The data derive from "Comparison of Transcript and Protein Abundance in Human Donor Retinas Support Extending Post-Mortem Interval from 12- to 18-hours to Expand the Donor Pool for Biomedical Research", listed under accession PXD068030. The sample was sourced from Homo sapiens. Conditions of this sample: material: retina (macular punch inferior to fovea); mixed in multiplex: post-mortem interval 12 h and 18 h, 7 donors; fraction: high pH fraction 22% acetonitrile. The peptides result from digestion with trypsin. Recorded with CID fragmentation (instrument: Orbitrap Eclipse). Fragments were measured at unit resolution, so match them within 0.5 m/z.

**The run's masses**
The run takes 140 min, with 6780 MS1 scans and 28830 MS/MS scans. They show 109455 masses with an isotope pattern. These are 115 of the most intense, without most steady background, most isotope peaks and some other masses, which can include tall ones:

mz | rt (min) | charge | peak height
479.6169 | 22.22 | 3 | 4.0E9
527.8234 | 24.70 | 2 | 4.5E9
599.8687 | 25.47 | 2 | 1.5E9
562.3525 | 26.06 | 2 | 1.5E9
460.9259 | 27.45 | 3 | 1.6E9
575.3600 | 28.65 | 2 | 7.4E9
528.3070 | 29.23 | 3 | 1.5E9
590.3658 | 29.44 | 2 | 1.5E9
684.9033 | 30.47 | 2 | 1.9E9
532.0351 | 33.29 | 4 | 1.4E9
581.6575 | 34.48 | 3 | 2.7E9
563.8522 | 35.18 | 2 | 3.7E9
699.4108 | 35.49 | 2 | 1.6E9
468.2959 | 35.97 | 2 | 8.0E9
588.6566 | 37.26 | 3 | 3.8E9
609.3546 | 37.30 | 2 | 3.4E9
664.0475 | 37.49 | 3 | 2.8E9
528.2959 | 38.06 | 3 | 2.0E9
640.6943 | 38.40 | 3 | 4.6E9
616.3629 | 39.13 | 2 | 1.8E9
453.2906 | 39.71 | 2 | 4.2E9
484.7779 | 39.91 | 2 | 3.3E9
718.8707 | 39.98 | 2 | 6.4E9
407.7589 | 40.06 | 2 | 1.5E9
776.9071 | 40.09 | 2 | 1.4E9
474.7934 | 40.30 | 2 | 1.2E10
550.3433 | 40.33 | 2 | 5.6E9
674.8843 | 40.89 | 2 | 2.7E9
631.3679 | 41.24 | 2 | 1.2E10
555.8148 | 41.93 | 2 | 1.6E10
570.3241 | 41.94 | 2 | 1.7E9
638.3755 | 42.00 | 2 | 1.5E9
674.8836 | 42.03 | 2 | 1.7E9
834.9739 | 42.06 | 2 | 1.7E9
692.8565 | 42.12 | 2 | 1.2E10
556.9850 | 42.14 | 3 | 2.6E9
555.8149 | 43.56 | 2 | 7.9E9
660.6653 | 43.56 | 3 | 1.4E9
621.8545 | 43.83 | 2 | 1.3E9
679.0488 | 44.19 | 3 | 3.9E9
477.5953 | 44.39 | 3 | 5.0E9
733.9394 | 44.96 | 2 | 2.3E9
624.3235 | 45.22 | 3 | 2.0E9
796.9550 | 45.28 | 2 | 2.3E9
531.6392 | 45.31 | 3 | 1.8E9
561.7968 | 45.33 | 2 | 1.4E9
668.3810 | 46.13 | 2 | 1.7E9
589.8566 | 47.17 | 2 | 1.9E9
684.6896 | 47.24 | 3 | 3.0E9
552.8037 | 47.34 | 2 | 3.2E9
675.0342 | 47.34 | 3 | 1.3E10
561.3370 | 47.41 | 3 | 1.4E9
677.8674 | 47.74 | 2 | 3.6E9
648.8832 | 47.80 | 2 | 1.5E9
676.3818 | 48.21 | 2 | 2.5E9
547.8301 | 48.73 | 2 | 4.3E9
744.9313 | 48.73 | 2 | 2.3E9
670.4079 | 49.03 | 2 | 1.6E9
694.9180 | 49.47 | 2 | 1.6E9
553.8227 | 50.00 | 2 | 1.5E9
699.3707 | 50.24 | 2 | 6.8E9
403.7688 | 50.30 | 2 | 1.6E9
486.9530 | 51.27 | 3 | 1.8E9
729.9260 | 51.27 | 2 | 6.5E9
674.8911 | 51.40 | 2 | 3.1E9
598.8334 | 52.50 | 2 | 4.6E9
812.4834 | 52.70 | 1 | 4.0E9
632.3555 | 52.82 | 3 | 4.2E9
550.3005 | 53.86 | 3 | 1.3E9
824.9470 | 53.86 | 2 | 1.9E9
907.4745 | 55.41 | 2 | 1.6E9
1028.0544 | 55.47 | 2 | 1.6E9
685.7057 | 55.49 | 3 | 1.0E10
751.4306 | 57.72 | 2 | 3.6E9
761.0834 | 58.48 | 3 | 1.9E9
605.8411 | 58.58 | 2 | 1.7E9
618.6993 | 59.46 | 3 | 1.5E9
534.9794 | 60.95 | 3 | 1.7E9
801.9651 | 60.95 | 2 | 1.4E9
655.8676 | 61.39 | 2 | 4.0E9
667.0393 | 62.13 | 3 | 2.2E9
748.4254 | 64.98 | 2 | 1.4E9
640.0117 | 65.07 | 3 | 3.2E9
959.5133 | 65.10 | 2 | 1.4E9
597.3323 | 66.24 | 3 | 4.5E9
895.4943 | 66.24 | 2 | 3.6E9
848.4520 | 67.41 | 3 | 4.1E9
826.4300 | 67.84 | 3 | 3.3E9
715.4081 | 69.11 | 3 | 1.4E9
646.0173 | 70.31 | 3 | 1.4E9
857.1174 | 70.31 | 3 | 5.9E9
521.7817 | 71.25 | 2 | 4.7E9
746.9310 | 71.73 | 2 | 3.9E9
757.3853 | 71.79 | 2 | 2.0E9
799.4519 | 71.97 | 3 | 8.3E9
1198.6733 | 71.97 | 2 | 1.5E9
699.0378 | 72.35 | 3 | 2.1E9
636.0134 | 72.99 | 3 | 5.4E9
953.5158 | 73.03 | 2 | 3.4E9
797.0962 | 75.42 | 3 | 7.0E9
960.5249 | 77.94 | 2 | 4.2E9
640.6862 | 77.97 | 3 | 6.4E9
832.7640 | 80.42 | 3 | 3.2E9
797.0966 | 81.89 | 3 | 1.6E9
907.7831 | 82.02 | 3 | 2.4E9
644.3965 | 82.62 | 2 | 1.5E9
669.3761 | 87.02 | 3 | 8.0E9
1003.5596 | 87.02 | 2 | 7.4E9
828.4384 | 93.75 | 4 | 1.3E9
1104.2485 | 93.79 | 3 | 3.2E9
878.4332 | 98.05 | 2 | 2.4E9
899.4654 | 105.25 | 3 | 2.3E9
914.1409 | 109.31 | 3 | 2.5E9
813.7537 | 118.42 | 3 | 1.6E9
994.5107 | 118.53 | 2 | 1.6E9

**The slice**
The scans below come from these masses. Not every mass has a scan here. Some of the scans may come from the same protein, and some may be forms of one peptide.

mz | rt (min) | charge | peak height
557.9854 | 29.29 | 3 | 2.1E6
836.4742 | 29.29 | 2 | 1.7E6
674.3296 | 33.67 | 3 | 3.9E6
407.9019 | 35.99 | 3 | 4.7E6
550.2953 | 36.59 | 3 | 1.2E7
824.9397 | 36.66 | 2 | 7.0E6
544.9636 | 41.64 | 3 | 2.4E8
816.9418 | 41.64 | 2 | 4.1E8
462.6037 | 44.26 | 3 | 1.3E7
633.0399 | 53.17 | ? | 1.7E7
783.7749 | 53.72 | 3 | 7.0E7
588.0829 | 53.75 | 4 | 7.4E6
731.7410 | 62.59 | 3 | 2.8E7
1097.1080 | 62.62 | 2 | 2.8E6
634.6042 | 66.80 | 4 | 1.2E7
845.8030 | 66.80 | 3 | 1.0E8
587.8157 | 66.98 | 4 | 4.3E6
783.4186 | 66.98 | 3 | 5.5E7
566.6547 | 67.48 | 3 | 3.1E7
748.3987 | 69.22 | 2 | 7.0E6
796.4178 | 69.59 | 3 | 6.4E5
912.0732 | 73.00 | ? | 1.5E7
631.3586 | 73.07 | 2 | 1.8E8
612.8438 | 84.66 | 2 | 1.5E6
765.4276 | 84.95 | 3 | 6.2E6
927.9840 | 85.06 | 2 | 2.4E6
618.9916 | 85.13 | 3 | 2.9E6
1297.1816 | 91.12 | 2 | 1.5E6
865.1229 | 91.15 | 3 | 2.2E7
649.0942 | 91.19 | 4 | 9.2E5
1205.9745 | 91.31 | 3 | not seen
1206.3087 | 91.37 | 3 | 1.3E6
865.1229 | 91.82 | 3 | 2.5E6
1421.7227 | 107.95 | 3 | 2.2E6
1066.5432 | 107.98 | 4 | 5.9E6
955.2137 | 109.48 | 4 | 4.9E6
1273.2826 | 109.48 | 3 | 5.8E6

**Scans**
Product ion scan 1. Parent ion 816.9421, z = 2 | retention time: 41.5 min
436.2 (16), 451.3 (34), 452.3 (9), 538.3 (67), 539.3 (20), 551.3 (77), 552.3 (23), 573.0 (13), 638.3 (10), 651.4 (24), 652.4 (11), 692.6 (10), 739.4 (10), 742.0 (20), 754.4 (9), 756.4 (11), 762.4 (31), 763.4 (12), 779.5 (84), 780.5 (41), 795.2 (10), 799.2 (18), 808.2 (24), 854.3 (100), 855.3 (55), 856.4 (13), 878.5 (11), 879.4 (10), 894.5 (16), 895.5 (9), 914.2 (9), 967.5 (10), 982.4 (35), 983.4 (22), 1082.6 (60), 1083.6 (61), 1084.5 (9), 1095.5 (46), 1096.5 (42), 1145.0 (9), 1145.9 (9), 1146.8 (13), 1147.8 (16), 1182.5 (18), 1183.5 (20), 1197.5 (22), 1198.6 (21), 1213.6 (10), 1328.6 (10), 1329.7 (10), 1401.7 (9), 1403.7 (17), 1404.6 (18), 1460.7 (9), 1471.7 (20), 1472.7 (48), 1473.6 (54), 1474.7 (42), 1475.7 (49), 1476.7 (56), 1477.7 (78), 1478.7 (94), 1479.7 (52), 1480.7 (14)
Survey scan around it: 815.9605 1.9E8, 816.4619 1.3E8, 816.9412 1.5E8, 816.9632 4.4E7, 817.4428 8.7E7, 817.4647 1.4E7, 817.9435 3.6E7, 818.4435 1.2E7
What each peak is: 451.3 y1, 538.3 y2, 651.4 y3, 779.5 y4, 894.5 y5, 1082.6 y7, 1197.5 y8, 436.2 b1, 551.3 b2, 638.3 b3, 739.4 b4, 854.3 b5, 982.4 b6, 1095.5 b7, 1182.5 b8, 808.2 p-H2O(2+), 452.3 y1 iso1, 539.3 y2 iso1, 552.3 b2 iso1, 652.4 y3 iso1, 780.5 y4 iso1, 855.3 b5 iso1, 895.5 y5 iso1, 983.4 b6 iso1
Candidate: (+304.21)-MDSTDQISK(+304.21)
Assignment confidence: firm, 99%
Source protein: Interphotoreceptor matrix proteoglycan 2 (IMPG2, Q9BZV3)

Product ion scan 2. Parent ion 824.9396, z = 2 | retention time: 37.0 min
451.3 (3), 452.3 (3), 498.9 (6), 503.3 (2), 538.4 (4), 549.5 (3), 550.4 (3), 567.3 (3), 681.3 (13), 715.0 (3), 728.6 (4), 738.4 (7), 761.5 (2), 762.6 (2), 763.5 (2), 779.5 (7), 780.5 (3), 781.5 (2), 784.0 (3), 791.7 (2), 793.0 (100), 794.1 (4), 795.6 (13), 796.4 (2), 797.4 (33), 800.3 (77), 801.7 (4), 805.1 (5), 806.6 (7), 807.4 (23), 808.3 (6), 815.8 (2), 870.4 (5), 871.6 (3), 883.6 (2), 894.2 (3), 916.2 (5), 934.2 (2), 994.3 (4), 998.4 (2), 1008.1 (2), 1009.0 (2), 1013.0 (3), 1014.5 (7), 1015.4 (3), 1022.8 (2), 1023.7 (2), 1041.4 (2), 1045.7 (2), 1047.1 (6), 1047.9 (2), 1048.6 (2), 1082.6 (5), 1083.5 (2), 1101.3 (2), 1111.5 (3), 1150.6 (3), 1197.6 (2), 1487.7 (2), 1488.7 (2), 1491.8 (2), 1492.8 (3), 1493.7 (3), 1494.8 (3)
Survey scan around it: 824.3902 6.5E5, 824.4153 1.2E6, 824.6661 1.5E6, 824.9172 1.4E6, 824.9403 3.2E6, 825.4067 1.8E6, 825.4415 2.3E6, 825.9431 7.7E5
Against scan 1, the neutral mass is about 16.00 Da heavier. The peaks in common include that scan's y1, y2, y4, y7 and y8. Shifted by that mass: that scan's b1 to 452.3, b2 to 567.3, b5 to 870.4, b6 to 998.4, b7 to 1111.5.
What each peak is: 451.3 y1, 538.4 y2, 779.5 y4, 1082.6 y7, 1197.6 y8, 452.3 b1, 567.3 b2, 870.4 b5, 998.4 b6, 1111.5 b7, 761.5 y4-H2O, 780.5 y4 iso1
Candidate: (+304.21)-M(+15.99)DSTDQISK(+304.21)
Assignment confidence: good, 90%
Source protein: Interphotoreceptor matrix proteoglycan 2 (IMPG2, Q9BZV3)

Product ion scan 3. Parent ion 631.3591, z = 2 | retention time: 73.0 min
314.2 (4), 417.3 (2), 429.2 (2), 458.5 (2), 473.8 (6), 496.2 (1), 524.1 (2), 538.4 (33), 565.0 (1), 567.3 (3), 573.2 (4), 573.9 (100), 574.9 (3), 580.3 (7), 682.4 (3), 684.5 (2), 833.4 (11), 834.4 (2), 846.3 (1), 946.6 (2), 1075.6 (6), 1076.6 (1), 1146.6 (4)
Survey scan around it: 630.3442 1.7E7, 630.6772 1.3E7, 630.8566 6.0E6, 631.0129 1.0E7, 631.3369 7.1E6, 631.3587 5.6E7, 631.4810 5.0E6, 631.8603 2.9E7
What each peak is: 682.4 y7, 580.3 b2, 833.4 b5, 946.6 b6, 1075.6 b7, 1146.6 b8, 567.3 y6-H2O, 834.4 b5 iso1, 1076.6 b7 iso1
Candidate: (+304.21)-FQPGVLEAP
Assignment confidence: good, 90%
Source protein: Mitogen-activated protein kinase 3 (MAPK3, P27361)

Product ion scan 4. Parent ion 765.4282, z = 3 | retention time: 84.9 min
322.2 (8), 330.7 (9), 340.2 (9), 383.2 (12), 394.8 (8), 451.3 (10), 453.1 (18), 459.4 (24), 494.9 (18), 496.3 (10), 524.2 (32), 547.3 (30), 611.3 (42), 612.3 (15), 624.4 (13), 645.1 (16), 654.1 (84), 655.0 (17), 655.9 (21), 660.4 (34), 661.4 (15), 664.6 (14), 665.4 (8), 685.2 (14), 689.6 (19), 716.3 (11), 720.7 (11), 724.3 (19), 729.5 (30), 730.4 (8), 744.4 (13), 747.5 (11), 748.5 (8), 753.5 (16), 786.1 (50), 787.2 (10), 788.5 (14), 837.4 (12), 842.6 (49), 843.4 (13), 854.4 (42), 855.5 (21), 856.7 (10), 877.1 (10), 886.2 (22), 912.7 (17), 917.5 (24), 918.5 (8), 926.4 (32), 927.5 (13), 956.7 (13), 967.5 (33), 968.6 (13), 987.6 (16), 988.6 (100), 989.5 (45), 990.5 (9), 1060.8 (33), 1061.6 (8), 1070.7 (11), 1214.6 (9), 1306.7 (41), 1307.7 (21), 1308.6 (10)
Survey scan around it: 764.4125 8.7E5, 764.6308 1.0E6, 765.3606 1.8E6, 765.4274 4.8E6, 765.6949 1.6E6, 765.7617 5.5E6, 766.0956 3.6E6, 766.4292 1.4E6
What each peak is: 383.2 y3, 496.3 y4, 624.4 y5, 753.5 y6, 854.4 y7, 967.5 y8, 1306.7 y11, 654.1 y11(2+), 689.6 y12(2+), 547.3 b2, 660.4 b3, 788.5 b4, 917.5 b5, 988.6 b6, 1214.6 b8, 664.6 b9(2+), 956.7 b14(2+), 1060.8 b16(2+), 837.4 y7-NH3, 661.4 b3 iso1, 855.5 y7 iso1, 918.5 b5 iso1, 968.6 y8 iso1, 989.5 b6 iso1, 1307.7 y11 iso1
Candidate: (+304.21)-EILQEAPELITEQLAHR
Assignment confidence: firm, 99%
Source protein: Protein prune homolog 2 (PRUNE2, Q8WUY3)

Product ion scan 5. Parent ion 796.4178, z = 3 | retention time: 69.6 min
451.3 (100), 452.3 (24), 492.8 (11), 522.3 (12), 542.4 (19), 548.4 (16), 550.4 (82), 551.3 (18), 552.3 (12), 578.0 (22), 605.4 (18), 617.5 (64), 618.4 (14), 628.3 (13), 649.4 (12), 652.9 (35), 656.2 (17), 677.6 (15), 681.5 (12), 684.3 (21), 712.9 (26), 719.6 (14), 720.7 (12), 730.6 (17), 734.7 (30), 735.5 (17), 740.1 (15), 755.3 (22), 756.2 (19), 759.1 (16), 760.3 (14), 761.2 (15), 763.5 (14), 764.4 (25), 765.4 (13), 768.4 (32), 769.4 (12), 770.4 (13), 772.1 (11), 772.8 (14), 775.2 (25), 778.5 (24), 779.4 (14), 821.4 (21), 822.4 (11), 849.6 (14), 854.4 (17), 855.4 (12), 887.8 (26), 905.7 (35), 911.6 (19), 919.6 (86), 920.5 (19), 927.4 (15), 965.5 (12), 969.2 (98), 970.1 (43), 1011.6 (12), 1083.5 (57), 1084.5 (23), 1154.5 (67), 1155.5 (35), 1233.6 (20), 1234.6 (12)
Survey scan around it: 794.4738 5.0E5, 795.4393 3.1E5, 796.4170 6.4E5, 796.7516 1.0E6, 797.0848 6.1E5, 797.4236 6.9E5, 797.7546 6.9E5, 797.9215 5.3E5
What each peak is: 451.3 y1, 550.4 y2, 649.4 y3, 764.4 y4, 821.4 y5, 617.5 y8(2+), 652.9 y9(2+), 927.4 b5, 1083.5 b7, 1154.5 b8, 578.0 b8(2+), 919.6 b14(2+), 969.2 b15(2+), 1233.6 y8 or b9-H2O, 452.3 y1 iso1, 551.3 y2 iso1, 765.4 y4 iso1, 822.4 y5 iso1, 1084.5 b7 iso1, 1155.5 b8 iso1
Candidate: (+304.21)-ENSEYGVAPEWGDVVK(+304.21)
Assignment confidence: firm, 99%
Source protein: Chromodomain-helicase-DNA-binding protein 9 (CHD9, Q3L8U1)

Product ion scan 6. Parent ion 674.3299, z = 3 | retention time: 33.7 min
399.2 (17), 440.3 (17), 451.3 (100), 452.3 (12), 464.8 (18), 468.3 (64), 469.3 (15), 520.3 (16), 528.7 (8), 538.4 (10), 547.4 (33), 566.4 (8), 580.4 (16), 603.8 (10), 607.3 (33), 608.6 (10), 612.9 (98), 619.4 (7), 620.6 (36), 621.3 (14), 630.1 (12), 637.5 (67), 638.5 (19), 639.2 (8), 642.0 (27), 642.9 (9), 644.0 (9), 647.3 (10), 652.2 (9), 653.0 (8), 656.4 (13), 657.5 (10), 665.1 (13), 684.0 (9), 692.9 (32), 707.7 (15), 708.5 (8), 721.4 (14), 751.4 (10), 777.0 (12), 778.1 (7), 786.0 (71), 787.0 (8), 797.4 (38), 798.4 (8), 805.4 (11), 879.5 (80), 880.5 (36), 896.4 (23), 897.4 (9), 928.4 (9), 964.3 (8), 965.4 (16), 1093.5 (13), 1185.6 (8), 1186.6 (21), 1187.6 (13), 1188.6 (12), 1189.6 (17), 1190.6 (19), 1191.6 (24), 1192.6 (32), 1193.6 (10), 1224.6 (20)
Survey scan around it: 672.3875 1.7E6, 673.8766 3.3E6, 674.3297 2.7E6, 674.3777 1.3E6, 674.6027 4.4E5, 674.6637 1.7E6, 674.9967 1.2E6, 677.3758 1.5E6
What each peak is: 451.3 y1, 580.4 y2, 637.5 y3, 797.4 y4, 399.2 y4(2+), 928.4 y5, 464.8 y5(2+), 528.7 y6(2+), 608.6 y7(2+), 707.7 y9(2+), 751.4 y10(2+), 520.3 b2, 607.3 b3, 805.4 b5, 965.4 b6, 1093.5 b7, 547.4 b7(2+), 1224.6 b8, 612.9 b8(2+), 692.9 b9(2+), 721.4 b10(2+), 786.0 b11(2+), 619.4 y3-H2O, 538.4 b7-H2O(2+), 603.8 b8-H2O(2+), 684.0 b9-H2O(2+), 777.0 b11-H2O(2+), 452.3 y1 iso1, 638.5 y3 iso1, 798.4 y4 iso1
Candidate: (+304.21)-SQSPTC(+57.02)QMC(+57.02)GEK(+304.21)
Assignment confidence: firm, 99%
Source protein: Tetraspanin-31 (TSPAN31, Q12999)

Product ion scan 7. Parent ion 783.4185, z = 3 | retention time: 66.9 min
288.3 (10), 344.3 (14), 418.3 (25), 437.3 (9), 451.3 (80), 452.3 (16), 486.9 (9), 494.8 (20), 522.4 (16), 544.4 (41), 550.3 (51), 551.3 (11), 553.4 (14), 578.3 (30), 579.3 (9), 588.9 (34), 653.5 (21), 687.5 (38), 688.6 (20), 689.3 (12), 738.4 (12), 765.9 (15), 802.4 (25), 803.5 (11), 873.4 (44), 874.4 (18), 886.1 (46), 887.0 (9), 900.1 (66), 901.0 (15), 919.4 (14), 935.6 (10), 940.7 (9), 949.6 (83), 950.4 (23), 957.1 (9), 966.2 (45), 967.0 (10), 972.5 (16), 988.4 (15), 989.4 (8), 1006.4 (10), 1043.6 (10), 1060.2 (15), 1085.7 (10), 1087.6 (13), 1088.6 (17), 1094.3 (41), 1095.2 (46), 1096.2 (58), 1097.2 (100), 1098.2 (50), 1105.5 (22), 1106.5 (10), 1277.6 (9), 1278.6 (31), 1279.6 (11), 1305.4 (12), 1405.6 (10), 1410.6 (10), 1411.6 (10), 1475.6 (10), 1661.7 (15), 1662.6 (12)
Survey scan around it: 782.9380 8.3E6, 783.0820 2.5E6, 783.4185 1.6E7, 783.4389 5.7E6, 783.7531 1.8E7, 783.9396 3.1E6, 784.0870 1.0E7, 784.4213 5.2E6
What each peak is: 451.3 y1, 550.3 y2, 687.5 y3, 344.3 y3(2+), 802.4 y4, 873.4 y5, 437.3 y5(2+), 972.5 y6, 486.9 y6(2+), 1043.6 y7, 522.4 y7(2+), 886.1 y14(2+), 966.2 y15(2+), 418.3 b1, 578.3 b2, 919.4 b5, 1006.4 b6, 1105.5 b7, 553.4 b7(2+), 588.9 b8(2+), 653.5 b9(2+), 1475.6 b11, 738.4 b11(2+), 1661.7 b13, 900.1 b14(2+), 949.6 b15(2+), 957.1 y15-H2O(2+), 988.4 b6-H2O, 940.7 b15-H2O(2+), 452.3 y1 iso1, 551.3 y2 iso1, 579.3 b2 iso1, 688.6 y3 iso1, 803.5 y4 iso1, 874.4 y5 iso1, 989.4 b6-H2O iso1, 1106.5 b7 iso1, 1662.6 b13 iso1
Candidate: (+304.21)-IC(+57.02)PDESVAEAVAN(+0.98)HVK(+304.21)
Assignment confidence: firm, 99%
Source protein: Interphotoreceptor matrix proteoglycan 2 (IMPG2, Q9BZV3)

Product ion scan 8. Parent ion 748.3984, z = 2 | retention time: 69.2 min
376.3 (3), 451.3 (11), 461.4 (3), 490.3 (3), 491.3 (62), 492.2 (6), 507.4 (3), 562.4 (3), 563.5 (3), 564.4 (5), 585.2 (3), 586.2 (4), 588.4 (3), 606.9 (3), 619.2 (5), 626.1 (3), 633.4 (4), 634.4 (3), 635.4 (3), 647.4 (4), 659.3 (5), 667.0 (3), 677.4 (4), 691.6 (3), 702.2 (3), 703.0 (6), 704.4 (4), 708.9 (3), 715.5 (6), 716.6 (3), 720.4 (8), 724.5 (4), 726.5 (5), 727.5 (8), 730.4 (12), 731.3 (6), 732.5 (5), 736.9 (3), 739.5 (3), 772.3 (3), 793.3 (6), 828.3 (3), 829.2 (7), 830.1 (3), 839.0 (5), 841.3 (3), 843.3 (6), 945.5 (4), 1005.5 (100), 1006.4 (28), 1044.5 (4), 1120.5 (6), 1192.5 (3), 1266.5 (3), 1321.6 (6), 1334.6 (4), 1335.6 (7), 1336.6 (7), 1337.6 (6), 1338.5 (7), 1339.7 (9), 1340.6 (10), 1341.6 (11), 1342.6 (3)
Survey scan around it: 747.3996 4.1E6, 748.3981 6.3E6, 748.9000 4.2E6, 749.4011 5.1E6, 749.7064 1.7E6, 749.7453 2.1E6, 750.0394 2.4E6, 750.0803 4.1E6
What each peak is: 564.4 y4, 1005.5 y8, 1120.5 y9, 376.3 b1, 491.3 b2, 588.4 b3, 659.3 b4, 772.3 b5, 1192.5 b8, 1321.6 b9, 492.2 b2 iso1, 1006.4 y8 iso1
Candidate: (+304.21)-ADPALC(+57.02)FLER
Assignment confidence: firm, 99%
Source protein: Chromodomain-helicase-DNA-binding protein 9 (CHD9, Q3L8U1) (or a close relative)

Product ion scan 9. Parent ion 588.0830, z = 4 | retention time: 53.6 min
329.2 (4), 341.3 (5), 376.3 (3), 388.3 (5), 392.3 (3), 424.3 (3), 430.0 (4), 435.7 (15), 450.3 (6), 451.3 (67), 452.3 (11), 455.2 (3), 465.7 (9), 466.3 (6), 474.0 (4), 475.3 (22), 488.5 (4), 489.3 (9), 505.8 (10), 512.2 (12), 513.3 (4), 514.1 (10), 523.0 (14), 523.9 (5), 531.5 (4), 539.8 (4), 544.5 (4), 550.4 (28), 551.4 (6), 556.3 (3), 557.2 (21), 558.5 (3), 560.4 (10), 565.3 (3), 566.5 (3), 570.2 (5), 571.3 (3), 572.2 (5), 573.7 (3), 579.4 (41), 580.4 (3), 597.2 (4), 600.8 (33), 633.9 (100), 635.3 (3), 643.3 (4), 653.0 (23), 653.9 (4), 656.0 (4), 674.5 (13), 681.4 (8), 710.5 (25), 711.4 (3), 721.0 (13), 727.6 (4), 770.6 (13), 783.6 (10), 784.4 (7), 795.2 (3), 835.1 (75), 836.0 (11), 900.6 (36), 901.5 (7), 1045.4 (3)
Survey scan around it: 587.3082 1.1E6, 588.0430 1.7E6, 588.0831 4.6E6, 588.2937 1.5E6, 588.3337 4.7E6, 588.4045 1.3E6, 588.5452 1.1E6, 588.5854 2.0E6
What each peak is: 451.3 y1, 550.4 y2, 681.4 y3, 579.4 b9(2+), 721.0 b12(2+), 770.6 b13(2+), 835.1 b14(2+), 900.6 b15(2+), 674.5 b3-NH3 or y10(2+), 452.3 y1 iso1, 551.4 y2 iso1
Candidate: (+304.21)-RTEGVGPGVPGEVEMVK(+304.21)
Assignment confidence: firm, 99%
Source protein: Mitogen-activated protein kinase 3 (MAPK3, P27361)

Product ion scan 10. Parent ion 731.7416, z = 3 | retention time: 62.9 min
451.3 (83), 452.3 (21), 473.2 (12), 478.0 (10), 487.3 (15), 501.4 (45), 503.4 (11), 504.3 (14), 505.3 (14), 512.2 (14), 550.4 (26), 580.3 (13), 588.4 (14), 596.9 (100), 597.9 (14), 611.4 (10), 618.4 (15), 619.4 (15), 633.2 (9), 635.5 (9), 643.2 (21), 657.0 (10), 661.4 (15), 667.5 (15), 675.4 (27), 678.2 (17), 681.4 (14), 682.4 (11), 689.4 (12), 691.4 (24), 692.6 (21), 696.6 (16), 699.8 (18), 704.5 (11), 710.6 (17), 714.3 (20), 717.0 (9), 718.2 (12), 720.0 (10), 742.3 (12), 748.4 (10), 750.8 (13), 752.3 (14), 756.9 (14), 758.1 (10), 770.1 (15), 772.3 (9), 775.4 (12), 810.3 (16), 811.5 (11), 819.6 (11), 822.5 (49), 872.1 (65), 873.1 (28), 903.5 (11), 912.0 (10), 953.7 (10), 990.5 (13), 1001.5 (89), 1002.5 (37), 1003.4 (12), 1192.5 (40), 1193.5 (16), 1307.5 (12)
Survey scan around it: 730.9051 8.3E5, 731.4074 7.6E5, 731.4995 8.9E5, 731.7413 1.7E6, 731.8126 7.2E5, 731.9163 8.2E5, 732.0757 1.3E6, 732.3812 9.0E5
Compared with scan 9, this peptide measures about 156.10 Da lighter. Shared peaks include that scan's y1, y2 and y3. Moved by the same mass, divided by the ion's charge: scan 9's b9(2+) to 501.4 (b8(2+) here), b14(2+) to 756.9 (b13(2+) here), b15(2+) to 822.5 (b14(2+) here).
What each peak is: 451.3 y1, 550.4 y2, 681.4 y3, 810.3 y4, 1192.5 y8, 596.9 y8(2+), 691.4 b4, 748.4 b5, 1001.5 b8, 501.4 b8(2+), 756.9 b13(2+), 822.5 b14(2+), 872.1 b15(2+), 452.3 y1 iso1, 811.5 y4 iso1, 1002.5 b8 iso1, 1193.5 y8 iso1
Candidate: (+304.21)-TEGVGPGVPGEVEMVK(+304.21)
Assignment confidence: firm, 99%
Source protein: Mitogen-activated protein kinase 3 (MAPK3, P27361)

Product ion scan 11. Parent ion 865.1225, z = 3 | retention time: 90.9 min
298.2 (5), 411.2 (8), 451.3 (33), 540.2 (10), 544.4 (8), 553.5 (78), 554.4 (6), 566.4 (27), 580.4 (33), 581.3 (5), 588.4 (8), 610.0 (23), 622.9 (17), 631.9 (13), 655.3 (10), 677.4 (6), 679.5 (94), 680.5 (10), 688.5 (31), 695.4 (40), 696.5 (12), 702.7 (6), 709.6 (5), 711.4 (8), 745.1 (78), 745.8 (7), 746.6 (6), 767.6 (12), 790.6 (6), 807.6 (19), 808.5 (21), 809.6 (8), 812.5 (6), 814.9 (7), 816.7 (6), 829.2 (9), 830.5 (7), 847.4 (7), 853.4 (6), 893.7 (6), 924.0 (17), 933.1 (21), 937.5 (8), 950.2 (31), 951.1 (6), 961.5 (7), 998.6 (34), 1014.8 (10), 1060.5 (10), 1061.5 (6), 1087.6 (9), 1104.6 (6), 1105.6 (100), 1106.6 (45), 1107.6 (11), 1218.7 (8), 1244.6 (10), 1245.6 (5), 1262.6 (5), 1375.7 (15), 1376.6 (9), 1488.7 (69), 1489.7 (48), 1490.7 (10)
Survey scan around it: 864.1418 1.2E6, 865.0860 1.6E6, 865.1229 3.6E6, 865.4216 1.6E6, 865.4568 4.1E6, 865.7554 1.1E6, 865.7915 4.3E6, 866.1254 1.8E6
What each peak is: 451.3 y1, 566.4 y2, 695.4 y3, 808.5 y4, 937.5 y5, 1105.6 y7, 553.5 y7(2+), 1218.7 y8, 610.0 y8(2+), 767.6 y11(2+), 588.4 b2, 830.5 b4, 1060.5 b6, 1262.6 b8, 631.9 b8(2+), 1375.7 b9, 688.5 b9(2+), 1488.7 b10, 745.1 b10(2+), 829.2 b12(2+), 893.7 b13(2+), 950.2 b14(2+), 1014.8 b15(2+), 677.4 y3-H2O, 812.5 b4-H2O, 1244.6 b8-H2O, 622.9 b8-H2O(2+), 679.5 b9-H2O(2+), 1087.6 y7-H2O or y16-H2O(2+), 696.5 y3 iso1, 809.6 y4 iso1, 1061.5 b6 iso1, 1106.6 y7 iso1, 1245.6 b8-H2O iso1, 1376.6 b9 iso1, 1489.7 b10 iso1
Candidate: (+304.21)-PWLEDDDSLLPAEIEDK(+304.21)
Assignment confidence: firm, 99%
Source protein: Interphotoreceptor matrix proteoglycan 2 (IMPG2, Q9BZV3)

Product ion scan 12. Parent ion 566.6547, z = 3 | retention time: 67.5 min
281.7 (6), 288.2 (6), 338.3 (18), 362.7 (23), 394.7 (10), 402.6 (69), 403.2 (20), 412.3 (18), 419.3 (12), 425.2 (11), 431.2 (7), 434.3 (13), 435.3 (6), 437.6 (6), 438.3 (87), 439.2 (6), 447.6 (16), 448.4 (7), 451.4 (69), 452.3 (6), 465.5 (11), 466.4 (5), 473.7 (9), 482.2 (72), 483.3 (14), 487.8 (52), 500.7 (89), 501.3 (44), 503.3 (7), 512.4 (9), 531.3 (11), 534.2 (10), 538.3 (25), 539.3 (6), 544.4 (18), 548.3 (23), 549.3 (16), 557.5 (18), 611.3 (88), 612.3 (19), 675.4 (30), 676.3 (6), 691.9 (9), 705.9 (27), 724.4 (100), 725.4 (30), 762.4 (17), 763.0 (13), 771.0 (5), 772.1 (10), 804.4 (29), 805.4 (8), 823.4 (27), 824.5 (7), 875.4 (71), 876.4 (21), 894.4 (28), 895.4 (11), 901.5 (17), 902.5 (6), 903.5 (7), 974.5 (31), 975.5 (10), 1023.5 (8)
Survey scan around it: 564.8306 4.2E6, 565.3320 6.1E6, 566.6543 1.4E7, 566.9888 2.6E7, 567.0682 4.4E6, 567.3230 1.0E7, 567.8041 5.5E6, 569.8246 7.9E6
What each peak is: 288.2 y2, 425.2 y3, 482.2 y4, 611.3 y5, 724.4 y6, 362.7 y6(2+), 823.4 y7, 412.3 y7(2+), 894.4 y8, 447.6 y8(2+), 1023.5 y9, 512.4 y9(2+), 434.3 b1, 675.4 b3, 804.4 b4, 875.4 b5, 438.3 b5(2+), 974.5 b6, 487.8 b6(2+), 544.4 b7(2+), 705.9 b10(2+), 762.4 b11(2+), 503.3 y9-H2O(2+), 534.2 a2, 483.3 y4 iso1, 612.3 y5 iso1, 676.3 b3 iso1, 725.4 y6 iso1, 824.5 y7 iso1, 876.4 b5 iso1, 895.4 y8 iso1, 975.5 b6 iso1
Candidate: (+304.21)-EQLEAVLEGHLR
Assignment confidence: firm, 99%
Source protein: Transmembrane protein 94 (TMEM94, Q12767)

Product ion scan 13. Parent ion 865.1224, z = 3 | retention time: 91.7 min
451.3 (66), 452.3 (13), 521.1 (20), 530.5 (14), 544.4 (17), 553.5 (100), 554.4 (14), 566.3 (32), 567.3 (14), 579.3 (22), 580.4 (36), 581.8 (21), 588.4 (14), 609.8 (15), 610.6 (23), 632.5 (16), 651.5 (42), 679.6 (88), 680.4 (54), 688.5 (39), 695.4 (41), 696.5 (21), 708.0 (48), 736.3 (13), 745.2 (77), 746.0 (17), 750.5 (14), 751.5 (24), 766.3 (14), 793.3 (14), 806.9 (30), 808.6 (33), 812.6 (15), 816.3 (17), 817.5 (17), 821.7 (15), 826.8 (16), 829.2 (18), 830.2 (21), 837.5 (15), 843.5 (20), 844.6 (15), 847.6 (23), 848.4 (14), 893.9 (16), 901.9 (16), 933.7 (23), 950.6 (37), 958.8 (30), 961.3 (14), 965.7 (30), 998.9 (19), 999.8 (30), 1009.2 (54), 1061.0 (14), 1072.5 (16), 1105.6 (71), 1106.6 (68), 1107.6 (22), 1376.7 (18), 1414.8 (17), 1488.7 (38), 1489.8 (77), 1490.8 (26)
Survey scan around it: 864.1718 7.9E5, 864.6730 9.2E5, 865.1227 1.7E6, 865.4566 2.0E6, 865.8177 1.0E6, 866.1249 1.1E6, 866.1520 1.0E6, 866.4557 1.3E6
The same precursor as scan 11. The peaks in common include scan 11's b12(2+), y1, y2, y3, y4, y7, y7(2+) and y8(2+).
What each peak is: 451.3 y1, 566.3 y2, 695.4 y3, 808.6 y4, 1105.6 y7, 553.5 y7(2+), 609.8 y8(2+), 588.4 b2, 688.5 b9(2+), 1488.7 b10, 745.2 b10(2+), 793.3 b11(2+), 829.2 b12(2+), 1072.5 b16(2+), 679.6 b9-H2O(2+), 452.3 y1 iso1, 567.3 y2 iso1, 696.5 y3 iso1
Candidate: (+304.21)-PWLEDDDSLLPAEIEDK(+304.21)
Assignment confidence: firm, 99%
Source protein: Interphotoreceptor matrix proteoglycan 2 (IMPG2, Q9BZV3)

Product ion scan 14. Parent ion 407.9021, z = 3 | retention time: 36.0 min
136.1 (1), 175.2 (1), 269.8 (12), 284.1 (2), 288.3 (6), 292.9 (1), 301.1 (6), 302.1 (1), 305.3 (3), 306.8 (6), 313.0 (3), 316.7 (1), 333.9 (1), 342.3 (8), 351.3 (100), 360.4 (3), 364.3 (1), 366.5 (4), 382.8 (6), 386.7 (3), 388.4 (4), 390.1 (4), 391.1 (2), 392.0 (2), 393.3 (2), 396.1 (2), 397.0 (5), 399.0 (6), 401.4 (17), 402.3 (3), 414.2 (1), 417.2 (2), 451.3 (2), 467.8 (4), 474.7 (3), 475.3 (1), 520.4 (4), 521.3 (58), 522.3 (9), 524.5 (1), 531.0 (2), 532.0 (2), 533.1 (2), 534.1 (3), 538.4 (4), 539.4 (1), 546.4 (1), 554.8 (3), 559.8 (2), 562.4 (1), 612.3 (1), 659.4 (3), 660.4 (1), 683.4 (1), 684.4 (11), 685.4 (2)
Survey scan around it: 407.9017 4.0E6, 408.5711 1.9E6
What each peak is: 288.3 y2, 401.4 y3, 538.4 y4, 269.8 y4(2+), 351.3 y5(2+), 521.3 b2, 684.4 b3, 467.8 b5(2+), 402.3 y3 iso1, 522.3 b2 iso1, 539.4 y4 iso1, 685.4 b3 iso1
Candidate: (+304.21)-TDYHILR
Assignment confidence: firm, 98%
Source protein: Chromodomain-helicase-DNA-binding protein 9 (CHD9, Q3L8U1)

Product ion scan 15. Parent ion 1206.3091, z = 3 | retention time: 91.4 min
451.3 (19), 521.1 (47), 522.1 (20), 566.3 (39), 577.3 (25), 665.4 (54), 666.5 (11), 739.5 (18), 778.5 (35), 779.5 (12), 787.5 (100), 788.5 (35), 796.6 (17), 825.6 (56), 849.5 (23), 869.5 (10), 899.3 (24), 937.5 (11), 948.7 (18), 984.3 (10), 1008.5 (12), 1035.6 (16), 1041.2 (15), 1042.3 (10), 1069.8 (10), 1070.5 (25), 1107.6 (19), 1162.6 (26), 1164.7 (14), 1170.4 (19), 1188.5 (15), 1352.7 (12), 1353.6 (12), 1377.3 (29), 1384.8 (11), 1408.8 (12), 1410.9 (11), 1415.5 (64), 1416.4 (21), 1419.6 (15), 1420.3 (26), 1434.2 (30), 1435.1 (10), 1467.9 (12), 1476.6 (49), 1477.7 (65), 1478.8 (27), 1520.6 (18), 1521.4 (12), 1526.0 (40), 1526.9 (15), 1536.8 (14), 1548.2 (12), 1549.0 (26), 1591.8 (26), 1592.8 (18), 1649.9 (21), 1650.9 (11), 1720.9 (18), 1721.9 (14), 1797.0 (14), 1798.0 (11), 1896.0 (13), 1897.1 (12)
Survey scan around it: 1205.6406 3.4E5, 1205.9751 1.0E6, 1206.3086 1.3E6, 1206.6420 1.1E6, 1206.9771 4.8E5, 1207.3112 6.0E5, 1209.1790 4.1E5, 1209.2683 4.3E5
What each peak is: 451.3 y1, 566.3 y2, 665.4 y3, 778.5 y4, 849.5 y5, 1035.6 y7, 1164.7 y8, 1477.7 y11, 739.5 y11(2+), 1591.8 y12, 796.6 y12(2+), 1720.9 y13, 984.3 y15(2+), 1415.5 y23(2+), 1520.6 y25(2+), 577.3 b3, 787.5 b5, 1070.5 b8, 1408.8 b11, 1536.8 b12, 1649.9 b13, 825.6 b13(2+), 1797.0 b14, 899.3 b14(2+), 1896.0 b15, 948.7 b15(2+), 1162.6 b19(2+), 1419.6 b24(2+), 1476.6 b25(2+), 1526.0 b26(2+), 1410.9 b24-H2O(2+), 666.5 y3 iso1, 779.5 y4 iso1, 788.5 b5 iso1, 1478.8 y11 iso1, 1592.8 y12 iso1, 1650.9 b13 iso1, 1721.9 y13 iso1, 1798.0 b14 iso1, 1897.1 b15 iso1
Candidate: (+304.21)-NSAPLPGEQPLQLFVENPSEEDAAIVDK(+304.21) via the M+1 peak
Assignment confidence: good, 95%
Source protein: Chromodomain-helicase-DNA-binding protein 9 (CHD9, Q3L8U1)

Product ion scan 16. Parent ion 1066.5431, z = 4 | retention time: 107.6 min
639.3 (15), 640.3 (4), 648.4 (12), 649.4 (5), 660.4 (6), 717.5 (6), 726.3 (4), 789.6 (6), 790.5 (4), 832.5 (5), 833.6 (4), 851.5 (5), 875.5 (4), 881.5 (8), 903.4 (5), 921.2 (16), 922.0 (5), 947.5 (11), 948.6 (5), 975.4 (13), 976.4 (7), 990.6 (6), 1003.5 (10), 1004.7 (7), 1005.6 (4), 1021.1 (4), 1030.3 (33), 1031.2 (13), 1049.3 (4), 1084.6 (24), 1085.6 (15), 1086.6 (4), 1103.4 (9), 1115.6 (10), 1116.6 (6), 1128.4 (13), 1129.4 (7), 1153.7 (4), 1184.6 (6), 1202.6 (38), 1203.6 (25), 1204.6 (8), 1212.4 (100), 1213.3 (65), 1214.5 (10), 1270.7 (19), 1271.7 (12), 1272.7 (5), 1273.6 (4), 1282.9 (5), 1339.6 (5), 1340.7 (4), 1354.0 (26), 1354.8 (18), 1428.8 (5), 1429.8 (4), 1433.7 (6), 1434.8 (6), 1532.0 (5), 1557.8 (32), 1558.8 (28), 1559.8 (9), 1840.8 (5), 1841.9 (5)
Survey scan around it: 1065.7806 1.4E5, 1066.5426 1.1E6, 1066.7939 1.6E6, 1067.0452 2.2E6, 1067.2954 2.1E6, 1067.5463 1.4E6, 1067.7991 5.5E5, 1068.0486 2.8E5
What each peak is: 660.4 y6, 1084.6 y10, 1270.7 y12, 1433.7 y13, 717.5 y13(2+), 1030.3 y20(2+), 1128.4 y22(2+), 1212.4 y24(2+), 1354.0 y27(2+), 832.5 b4, 947.5 b5, 1115.6 b7, 1202.6 b8, 1428.8 b10, 1557.8 b11, 1840.8 b14, 921.2 b14(2+), 1021.1 y20-H2O(2+), 1184.6 b8-H2O, 948.6 b5 iso1, 1085.6 y10 iso1, 1116.6 b7 iso1, 1203.6 b8 iso1, 1271.7 y12 iso1, 1429.8 b10 iso1, 1434.8 y13 iso1, 1558.8 b11 iso1, 1841.9 b14 iso1
Candidate: (+304.21)-VWLEDPASPEEPGEPAPVPPGFGAVYGEPDLVLEVSGR
Assignment confidence: good, 90%
Source protein: Kelch repeat and BTB domain-containing protein 11 (KBTBD11, O94819)

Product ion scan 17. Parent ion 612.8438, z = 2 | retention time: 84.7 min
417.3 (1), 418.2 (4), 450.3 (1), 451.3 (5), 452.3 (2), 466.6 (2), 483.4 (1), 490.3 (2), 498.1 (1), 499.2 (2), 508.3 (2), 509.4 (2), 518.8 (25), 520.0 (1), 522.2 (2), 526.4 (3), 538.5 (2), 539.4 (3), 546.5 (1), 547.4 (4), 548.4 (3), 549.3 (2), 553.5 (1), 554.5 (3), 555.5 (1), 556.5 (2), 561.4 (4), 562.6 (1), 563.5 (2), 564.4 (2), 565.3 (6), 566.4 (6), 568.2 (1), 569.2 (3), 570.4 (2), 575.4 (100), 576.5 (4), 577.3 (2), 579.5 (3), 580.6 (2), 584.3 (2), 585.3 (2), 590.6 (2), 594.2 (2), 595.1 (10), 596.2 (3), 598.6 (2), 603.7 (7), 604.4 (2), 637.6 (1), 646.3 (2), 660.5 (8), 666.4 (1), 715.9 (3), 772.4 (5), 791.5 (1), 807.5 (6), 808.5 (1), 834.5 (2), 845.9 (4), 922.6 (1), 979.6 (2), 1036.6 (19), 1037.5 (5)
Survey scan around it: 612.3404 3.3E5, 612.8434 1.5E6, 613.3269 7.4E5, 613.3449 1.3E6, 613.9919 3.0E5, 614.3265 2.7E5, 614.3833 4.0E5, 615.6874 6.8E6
What each peak is: 418.2 y5, 565.3 y6, 660.5 b3, 807.5 b4, 1036.6 b7, 808.5 b4 iso1, 1037.5 b7 iso1
Candidate: (+304.21)-ELIFDGGLG
Assignment confidence: firm, 99%
Source protein: Interphotoreceptor matrix proteoglycan 2 (IMPG2, Q9BZV3)

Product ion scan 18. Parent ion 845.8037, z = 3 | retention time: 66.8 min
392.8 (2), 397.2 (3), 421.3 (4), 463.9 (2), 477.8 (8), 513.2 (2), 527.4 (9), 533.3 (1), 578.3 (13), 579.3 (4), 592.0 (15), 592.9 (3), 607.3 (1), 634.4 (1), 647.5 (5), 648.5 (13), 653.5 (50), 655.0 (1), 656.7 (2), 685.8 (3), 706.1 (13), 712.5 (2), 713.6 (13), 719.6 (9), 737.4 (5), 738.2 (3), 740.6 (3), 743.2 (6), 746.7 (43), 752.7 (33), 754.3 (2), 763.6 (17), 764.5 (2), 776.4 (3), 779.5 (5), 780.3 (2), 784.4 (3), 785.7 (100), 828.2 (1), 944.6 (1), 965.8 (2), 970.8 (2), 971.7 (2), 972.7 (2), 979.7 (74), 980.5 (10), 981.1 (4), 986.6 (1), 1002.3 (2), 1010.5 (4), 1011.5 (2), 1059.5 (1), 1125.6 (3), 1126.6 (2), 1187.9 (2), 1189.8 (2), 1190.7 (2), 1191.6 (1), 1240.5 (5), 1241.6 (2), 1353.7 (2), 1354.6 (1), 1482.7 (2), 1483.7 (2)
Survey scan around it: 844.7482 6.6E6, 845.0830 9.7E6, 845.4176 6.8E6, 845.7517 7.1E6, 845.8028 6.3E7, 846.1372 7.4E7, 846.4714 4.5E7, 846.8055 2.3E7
What each peak is: 578.3 y5, 1010.5 y6, 1125.6 y7, 1240.5 y8, 1353.7 y9, 1482.7 y10, 784.4 b4, 421.3 b5(2+), 477.8 b6(2+), 527.4 b7(2+), 592.0 b8(2+), 648.5 b9(2+), 706.1 b10(2+), 763.6 b11(2+), 979.7 b12(2+), 653.5 b12(3+), 719.6 b14(3+), 752.7 b15(3+), 785.7 b16(3+), 713.6 b14-H2O(3+) or b14-NH3(3+), 746.7 b15-H2O(3+) or b15-NH3(3+), 579.3 y5 iso1, 1011.5 y6 iso1, 1126.6 y7 iso1, 1241.6 y8 iso1, 1354.6 y9 iso1, 1483.7 y10 iso1
Candidate: (+304.21)-VENHGLVELDDK(+304.21)PTVVY
Assignment confidence: firm, 99%
Source protein: Interphotoreceptor matrix proteoglycan 2 (IMPG2, Q9BZV3)

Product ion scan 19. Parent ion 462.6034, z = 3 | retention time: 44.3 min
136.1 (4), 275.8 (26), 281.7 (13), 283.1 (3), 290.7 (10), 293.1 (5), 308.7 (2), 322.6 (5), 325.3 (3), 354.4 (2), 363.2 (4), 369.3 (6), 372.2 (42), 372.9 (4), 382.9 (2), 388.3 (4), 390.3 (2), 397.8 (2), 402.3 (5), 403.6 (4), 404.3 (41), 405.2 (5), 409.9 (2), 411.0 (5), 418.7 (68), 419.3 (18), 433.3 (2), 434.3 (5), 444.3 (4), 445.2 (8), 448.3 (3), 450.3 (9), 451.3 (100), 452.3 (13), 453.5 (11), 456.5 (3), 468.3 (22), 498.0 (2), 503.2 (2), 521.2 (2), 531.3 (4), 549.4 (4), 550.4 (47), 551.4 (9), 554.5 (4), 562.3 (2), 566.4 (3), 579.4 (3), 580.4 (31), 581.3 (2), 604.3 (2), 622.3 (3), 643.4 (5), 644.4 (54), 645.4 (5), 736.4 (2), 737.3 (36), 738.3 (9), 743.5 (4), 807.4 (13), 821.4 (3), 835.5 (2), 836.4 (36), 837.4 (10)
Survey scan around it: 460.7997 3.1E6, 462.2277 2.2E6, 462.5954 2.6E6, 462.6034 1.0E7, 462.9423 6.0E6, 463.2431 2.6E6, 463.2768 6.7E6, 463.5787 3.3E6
What each peak is: 451.3 y1, 550.4 y2, 275.8 y2(2+), 448.3 y5(2+), 622.3 b3, 737.3 b4, 836.4 b5, 418.7 b5(2+), 433.3 y1-H2O, 604.3 b3-H2O, 452.3 y1 iso1, 551.4 y2 iso1, 738.3 b4 iso1, 837.4 b5 iso1
Candidate: (+304.21)-EGMDVVK(+304.21)
Assignment confidence: good, 90%

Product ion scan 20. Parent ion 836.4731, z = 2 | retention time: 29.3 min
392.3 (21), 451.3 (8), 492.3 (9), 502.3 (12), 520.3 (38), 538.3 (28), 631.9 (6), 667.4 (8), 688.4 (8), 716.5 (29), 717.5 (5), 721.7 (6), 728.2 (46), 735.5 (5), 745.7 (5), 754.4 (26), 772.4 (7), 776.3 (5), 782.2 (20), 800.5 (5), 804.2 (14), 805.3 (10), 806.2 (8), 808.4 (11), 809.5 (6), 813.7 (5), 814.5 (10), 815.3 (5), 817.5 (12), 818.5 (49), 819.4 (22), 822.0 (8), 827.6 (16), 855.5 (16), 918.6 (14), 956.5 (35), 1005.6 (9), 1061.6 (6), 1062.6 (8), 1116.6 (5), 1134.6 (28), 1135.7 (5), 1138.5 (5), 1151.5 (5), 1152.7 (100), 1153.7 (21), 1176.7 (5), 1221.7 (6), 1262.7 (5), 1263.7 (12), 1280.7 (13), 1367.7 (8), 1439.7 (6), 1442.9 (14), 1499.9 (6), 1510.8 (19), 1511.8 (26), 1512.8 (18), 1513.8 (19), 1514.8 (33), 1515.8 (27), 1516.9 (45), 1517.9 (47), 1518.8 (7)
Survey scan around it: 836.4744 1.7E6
What each peak is: 451.3 y1, 538.3 y2, 667.4 y3, 754.4 y4, 855.5 y5, 956.5 y6, 1152.7 y8, 1280.7 y9, 392.3 b1, 520.3 b2, 716.5 b4, 817.5 b5, 918.6 b6, 1005.6 b7, 1134.6 b8, 1221.7 b9, 1262.7 y9-H2O, 1263.7 y9-NH3, 631.9 y9-H2O(2+), 502.3 b2-H2O, 800.5 b5-NH3, 1116.6 b8-H2O, 492.3 a2, 688.4 a4, 827.6 p-H2O(2+), 717.5 b4 iso1, 1153.7 y8 iso1
Candidate: (+304.21)-SQPVTTSESK(+304.21)
Assignment confidence: firm, 99%
Source protein: PHD finger protein 3 (PHF3, Q92576)

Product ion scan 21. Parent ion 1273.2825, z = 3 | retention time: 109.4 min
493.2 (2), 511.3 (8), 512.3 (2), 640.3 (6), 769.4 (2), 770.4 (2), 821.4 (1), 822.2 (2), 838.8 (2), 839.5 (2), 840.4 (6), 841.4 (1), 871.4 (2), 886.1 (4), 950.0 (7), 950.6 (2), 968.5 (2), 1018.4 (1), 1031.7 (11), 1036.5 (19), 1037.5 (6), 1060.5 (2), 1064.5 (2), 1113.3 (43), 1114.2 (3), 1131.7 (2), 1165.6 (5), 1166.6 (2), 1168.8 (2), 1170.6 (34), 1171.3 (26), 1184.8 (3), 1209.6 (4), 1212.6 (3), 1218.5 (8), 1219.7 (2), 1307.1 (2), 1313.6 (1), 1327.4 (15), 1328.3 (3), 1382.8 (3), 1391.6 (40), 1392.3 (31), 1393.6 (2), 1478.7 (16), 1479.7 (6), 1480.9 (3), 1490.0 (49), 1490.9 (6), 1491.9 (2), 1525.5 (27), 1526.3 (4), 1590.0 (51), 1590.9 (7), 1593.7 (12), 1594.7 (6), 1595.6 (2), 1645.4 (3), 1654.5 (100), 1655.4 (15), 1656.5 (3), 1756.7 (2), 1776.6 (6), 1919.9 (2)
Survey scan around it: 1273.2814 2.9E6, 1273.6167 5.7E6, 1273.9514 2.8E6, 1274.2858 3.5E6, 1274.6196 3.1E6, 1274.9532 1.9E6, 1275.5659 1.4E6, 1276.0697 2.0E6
What each peak is: 511.3 y4, 640.3 y5, 769.4 y6, 840.4 y7, 1036.5 y9, 1165.6 y10, 1478.7 y13, 1593.7 y14, 1756.7 y15, 1919.9 y16, 1131.7 b8, 886.1 b13(2+), 950.0 b14(2+), 1031.7 b15(2+), 1113.3 b16(2+), 1170.6 b17(2+), 1327.4 b20(2+), 1391.6 b21(2+), 1490.0 b23(2+), 1525.5 b24(2+), 1590.0 b25(2+), 1654.5 b26(2+), 1776.6 b28(2+), 493.2 y4-H2O, 1382.8 b21-H2O(2+), 1645.4 b26-H2O(2+), 512.3 y4 iso1, 841.4 y7 iso1, 1037.5 y9 iso1, 1166.6 y10 iso1, 1479.7 y13 iso1, 1594.7 y14 iso1
Candidate: (+304.21)-ITVEEALAHPYLEQYYDPTDEPVAEEPFTF
Assignment confidence: firm, 99%
Source protein: Mitogen-activated protein kinase 3 (MAPK3, P27361)

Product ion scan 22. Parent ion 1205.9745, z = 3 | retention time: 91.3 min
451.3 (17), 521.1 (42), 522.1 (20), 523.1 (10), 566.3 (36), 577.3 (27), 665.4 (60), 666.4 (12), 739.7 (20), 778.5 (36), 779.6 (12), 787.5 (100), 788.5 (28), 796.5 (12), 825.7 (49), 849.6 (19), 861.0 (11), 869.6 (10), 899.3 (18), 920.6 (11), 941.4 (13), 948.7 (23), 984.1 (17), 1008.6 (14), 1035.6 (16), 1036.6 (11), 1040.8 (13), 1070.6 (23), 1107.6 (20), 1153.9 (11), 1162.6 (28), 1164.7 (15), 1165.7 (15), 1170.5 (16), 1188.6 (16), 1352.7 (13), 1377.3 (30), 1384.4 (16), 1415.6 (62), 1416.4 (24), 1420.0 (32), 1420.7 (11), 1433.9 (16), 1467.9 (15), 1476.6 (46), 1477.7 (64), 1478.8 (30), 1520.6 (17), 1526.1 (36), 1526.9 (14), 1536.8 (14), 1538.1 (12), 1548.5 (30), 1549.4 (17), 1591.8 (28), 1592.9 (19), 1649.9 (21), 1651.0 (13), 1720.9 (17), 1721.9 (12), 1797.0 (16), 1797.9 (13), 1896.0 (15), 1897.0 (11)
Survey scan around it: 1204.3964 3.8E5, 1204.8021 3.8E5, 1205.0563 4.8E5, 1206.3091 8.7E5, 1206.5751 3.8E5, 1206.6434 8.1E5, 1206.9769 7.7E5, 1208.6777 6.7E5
What each peak is: 451.3 y1, 566.3 y2, 665.4 y3, 778.5 y4, 849.6 y5, 920.6 y6, 1035.6 y7, 1164.7 y8, 1477.7 y11, 739.7 y11(2+), 1591.8 y12, 796.5 y12(2+), 1720.9 y13, 861.0 y13(2+), 984.1 y15(2+), 1040.8 y16(2+), 1415.6 y23(2+), 1520.6 y25(2+), 577.3 b3, 787.5 b5, 941.4 b7, 1070.6 b8, 1536.8 b12, 1649.9 b13, 825.7 b13(2+), 1797.0 b14, 899.3 b14(2+), 1896.0 b15, 948.7 b15(2+), 1162.6 b19(2+), 1384.4 b23(2+), 1420.0 b24(2+), 1476.6 b25(2+), 1526.1 b26(2+), 666.4 y3 iso1, 779.6 y4 iso1, 788.5 b5 iso1, 1036.6 y7 iso1, 1478.8 y11 iso1, 1592.9 y12 iso1, 1651.0 b13 iso1, 1721.9 y13 iso1, 1797.9 b14 iso1, 1897.0 b15 iso1
Candidate: (+304.21)-NSAPLPGEQPLQLFVENPSEEDAAIVDK(+304.21)
Assignment confidence: firm, 99%
Source protein: Chromodomain-helicase-DNA-binding protein 9 (CHD9, Q3L8U1)

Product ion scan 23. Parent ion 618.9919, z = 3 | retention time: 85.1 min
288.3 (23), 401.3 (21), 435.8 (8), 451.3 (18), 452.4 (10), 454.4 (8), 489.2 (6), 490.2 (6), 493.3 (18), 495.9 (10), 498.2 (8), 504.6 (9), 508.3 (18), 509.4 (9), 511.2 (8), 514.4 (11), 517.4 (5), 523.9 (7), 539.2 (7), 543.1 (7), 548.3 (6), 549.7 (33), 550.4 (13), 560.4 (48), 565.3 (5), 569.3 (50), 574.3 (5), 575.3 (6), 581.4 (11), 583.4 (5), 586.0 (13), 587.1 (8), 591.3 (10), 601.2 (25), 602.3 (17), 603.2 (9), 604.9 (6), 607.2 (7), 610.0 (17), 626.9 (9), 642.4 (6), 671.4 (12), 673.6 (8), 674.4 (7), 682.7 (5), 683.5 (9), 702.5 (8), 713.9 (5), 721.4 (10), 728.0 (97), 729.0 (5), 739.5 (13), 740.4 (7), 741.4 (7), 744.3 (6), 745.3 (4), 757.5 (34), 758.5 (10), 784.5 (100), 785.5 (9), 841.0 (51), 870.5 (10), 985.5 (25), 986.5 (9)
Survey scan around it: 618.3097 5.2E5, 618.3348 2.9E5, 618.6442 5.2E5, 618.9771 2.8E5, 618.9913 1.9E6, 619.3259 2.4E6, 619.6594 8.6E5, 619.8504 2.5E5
What each peak is: 288.3 y2, 401.3 y3, 514.4 y4, 642.4 y5, 757.5 y6, 702.5 y11(2+), 741.4 b3, 870.5 b4, 985.5 b5, 549.7 b6(2+), 607.2 b7(2+), 671.4 b8(2+), 728.0 b9(2+), 784.5 b10(2+), 841.0 b11(2+), 739.5 y6-H2O, 493.3 y8(2+) or b5(2+), 758.5 y6 iso1, 986.5 b5 iso1
Candidate: (+304.21)-FC(+57.02)EEDIDQILLR
Assignment confidence: firm, 99%
Source protein: Chromodomain-helicase-DNA-binding protein 9 (CHD9, Q3L8U1) (or a close relative)

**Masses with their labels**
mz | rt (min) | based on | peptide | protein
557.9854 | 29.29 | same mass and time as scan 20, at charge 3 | (+304.21)-SQPVTTSESK(+304.21) | PHF3
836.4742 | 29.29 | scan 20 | (+304.21)-SQPVTTSESK(+304.21) | PHF3
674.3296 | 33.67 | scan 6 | (+304.21)-SQSPTC(+57.02)QMC(+57.02)GEK(+304.21) | TSPAN31
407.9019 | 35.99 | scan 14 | (+304.21)-TDYHILR | CHD9
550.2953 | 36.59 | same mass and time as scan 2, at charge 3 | (+304.21)-M(+15.99)DSTDQISK(+304.21) | IMPG2
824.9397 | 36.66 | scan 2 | (+304.21)-M(+15.99)DSTDQISK(+304.21) | IMPG2
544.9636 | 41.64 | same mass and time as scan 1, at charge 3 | (+304.21)-MDSTDQISK(+304.21) | IMPG2
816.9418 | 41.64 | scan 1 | (+304.21)-MDSTDQISK(+304.21) | IMPG2
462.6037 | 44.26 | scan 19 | (+304.21)-EGMDVVK(+304.21) | -
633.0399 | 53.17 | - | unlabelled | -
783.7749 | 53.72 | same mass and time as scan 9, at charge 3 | (+304.21)-RTEGVGPGVPGEVEMVK(+304.21) | MAPK3
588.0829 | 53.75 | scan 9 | (+304.21)-RTEGVGPGVPGEVEMVK(+304.21) | MAPK3
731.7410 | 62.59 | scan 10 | (+304.21)-TEGVGPGVPGEVEMVK(+304.21) | MAPK3
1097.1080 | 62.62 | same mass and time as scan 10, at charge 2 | (+304.21)-TEGVGPGVPGEVEMVK(+304.21) | MAPK3
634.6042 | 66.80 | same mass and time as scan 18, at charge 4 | (+304.21)-VENHGLVELDDK(+304.21)PTVVY | IMPG2
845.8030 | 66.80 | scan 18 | (+304.21)-VENHGLVELDDK(+304.21)PTVVY | IMPG2
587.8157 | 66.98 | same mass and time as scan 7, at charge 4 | (+304.21)-IC(+57.02)PDESVAEAVAN(+0.98)HVK(+304.21) | IMPG2
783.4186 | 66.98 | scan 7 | (+304.21)-IC(+57.02)PDESVAEAVAN(+0.98)HVK(+304.21) | IMPG2
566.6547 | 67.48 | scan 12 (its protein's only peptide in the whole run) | (+304.21)-EQLEAVLEGHLR | TMEM94 (rests on one peptide)
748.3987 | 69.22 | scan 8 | (+304.21)-ADPALC(+57.02)FLER | CHD9 (or a close relative)
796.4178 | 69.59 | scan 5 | (+304.21)-ENSEYGVAPEWGDVVK(+304.21) | CHD9
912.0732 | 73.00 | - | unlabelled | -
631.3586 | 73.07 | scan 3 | (+304.21)-FQPGVLEAP | MAPK3
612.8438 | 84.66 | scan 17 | (+304.21)-ELIFDGGLG | IMPG2
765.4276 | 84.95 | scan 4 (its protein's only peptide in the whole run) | (+304.21)-EILQEAPELITEQLAHR | PRUNE2 (rests on one peptide)
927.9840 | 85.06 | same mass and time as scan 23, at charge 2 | (+304.21)-FC(+57.02)EEDIDQILLR | CHD9 (or a close relative)
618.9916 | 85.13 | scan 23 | (+304.21)-FC(+57.02)EEDIDQILLR | CHD9 (or a close relative)
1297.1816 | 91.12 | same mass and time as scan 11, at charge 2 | (+304.21)-PWLEDDDSLLPAEIEDK(+304.21) | IMPG2
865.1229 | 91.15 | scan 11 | (+304.21)-PWLEDDDSLLPAEIEDK(+304.21) | IMPG2
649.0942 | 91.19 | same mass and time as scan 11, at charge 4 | (+304.21)-PWLEDDDSLLPAEIEDK(+304.21) | IMPG2
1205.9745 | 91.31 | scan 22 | (+304.21)-NSAPLPGEQPLQLFVENPSEEDAAIVDK(+304.21) | CHD9
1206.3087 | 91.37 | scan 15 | (+304.21)-NSAPLPGEQPLQLFVENPSEEDAAIVDK(+304.21) via the M+1 peak | CHD9
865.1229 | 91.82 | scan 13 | (+304.21)-PWLEDDDSLLPAEIEDK(+304.21) | IMPG2
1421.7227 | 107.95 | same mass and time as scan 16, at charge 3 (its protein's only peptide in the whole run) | (+304.21)-VWLEDPASPEEPGEPAPVPPGFGAVYGEPDLVLEVSGR | KBTBD11 (rests on one peptide)
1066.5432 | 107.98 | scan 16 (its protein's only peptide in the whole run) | (+304.21)-VWLEDPASPEEPGEPAPVPPGFGAVYGEPDLVLEVSGR | KBTBD11 (rests on one peptide)
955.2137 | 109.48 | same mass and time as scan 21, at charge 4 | (+304.21)-ITVEEALAHPYLEQYYDPTDEPVAEEPFTF | MAPK3
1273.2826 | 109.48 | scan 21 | (+304.21)-ITVEEALAHPYLEQYYDPTDEPVAEEPFTF | MAPK3

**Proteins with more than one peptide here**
- Scans 1, 2, 7, 11, 13, 17 and 18: 5 peptides of Interphotoreceptor matrix proteoglycan 2 (IMPG2, Q9BZV3). These scans cover residues 91-106, 333-349, 594-602, 631-647 and 655-663 of its 1241 residues.
- Scans 3, 9, 10 and 21: 4 peptides of Mitogen-activated protein kinase 3 (MAPK3, P27361). These scans cover residues 16-32, 319-348 and 371-379 of its 379 residues.
- Scans 5, 8, 14, 15, 22 and 23: 5 peptides of Chromodomain-helicase-DNA-binding protein 9 (CHD9, Q3L8U1). These scans cover residues 667-694, 1374-1385, 1700-1709, 1982-1988 and 2589-2604 of its 2897 residues. 2 of the peptides could also come from a close relative.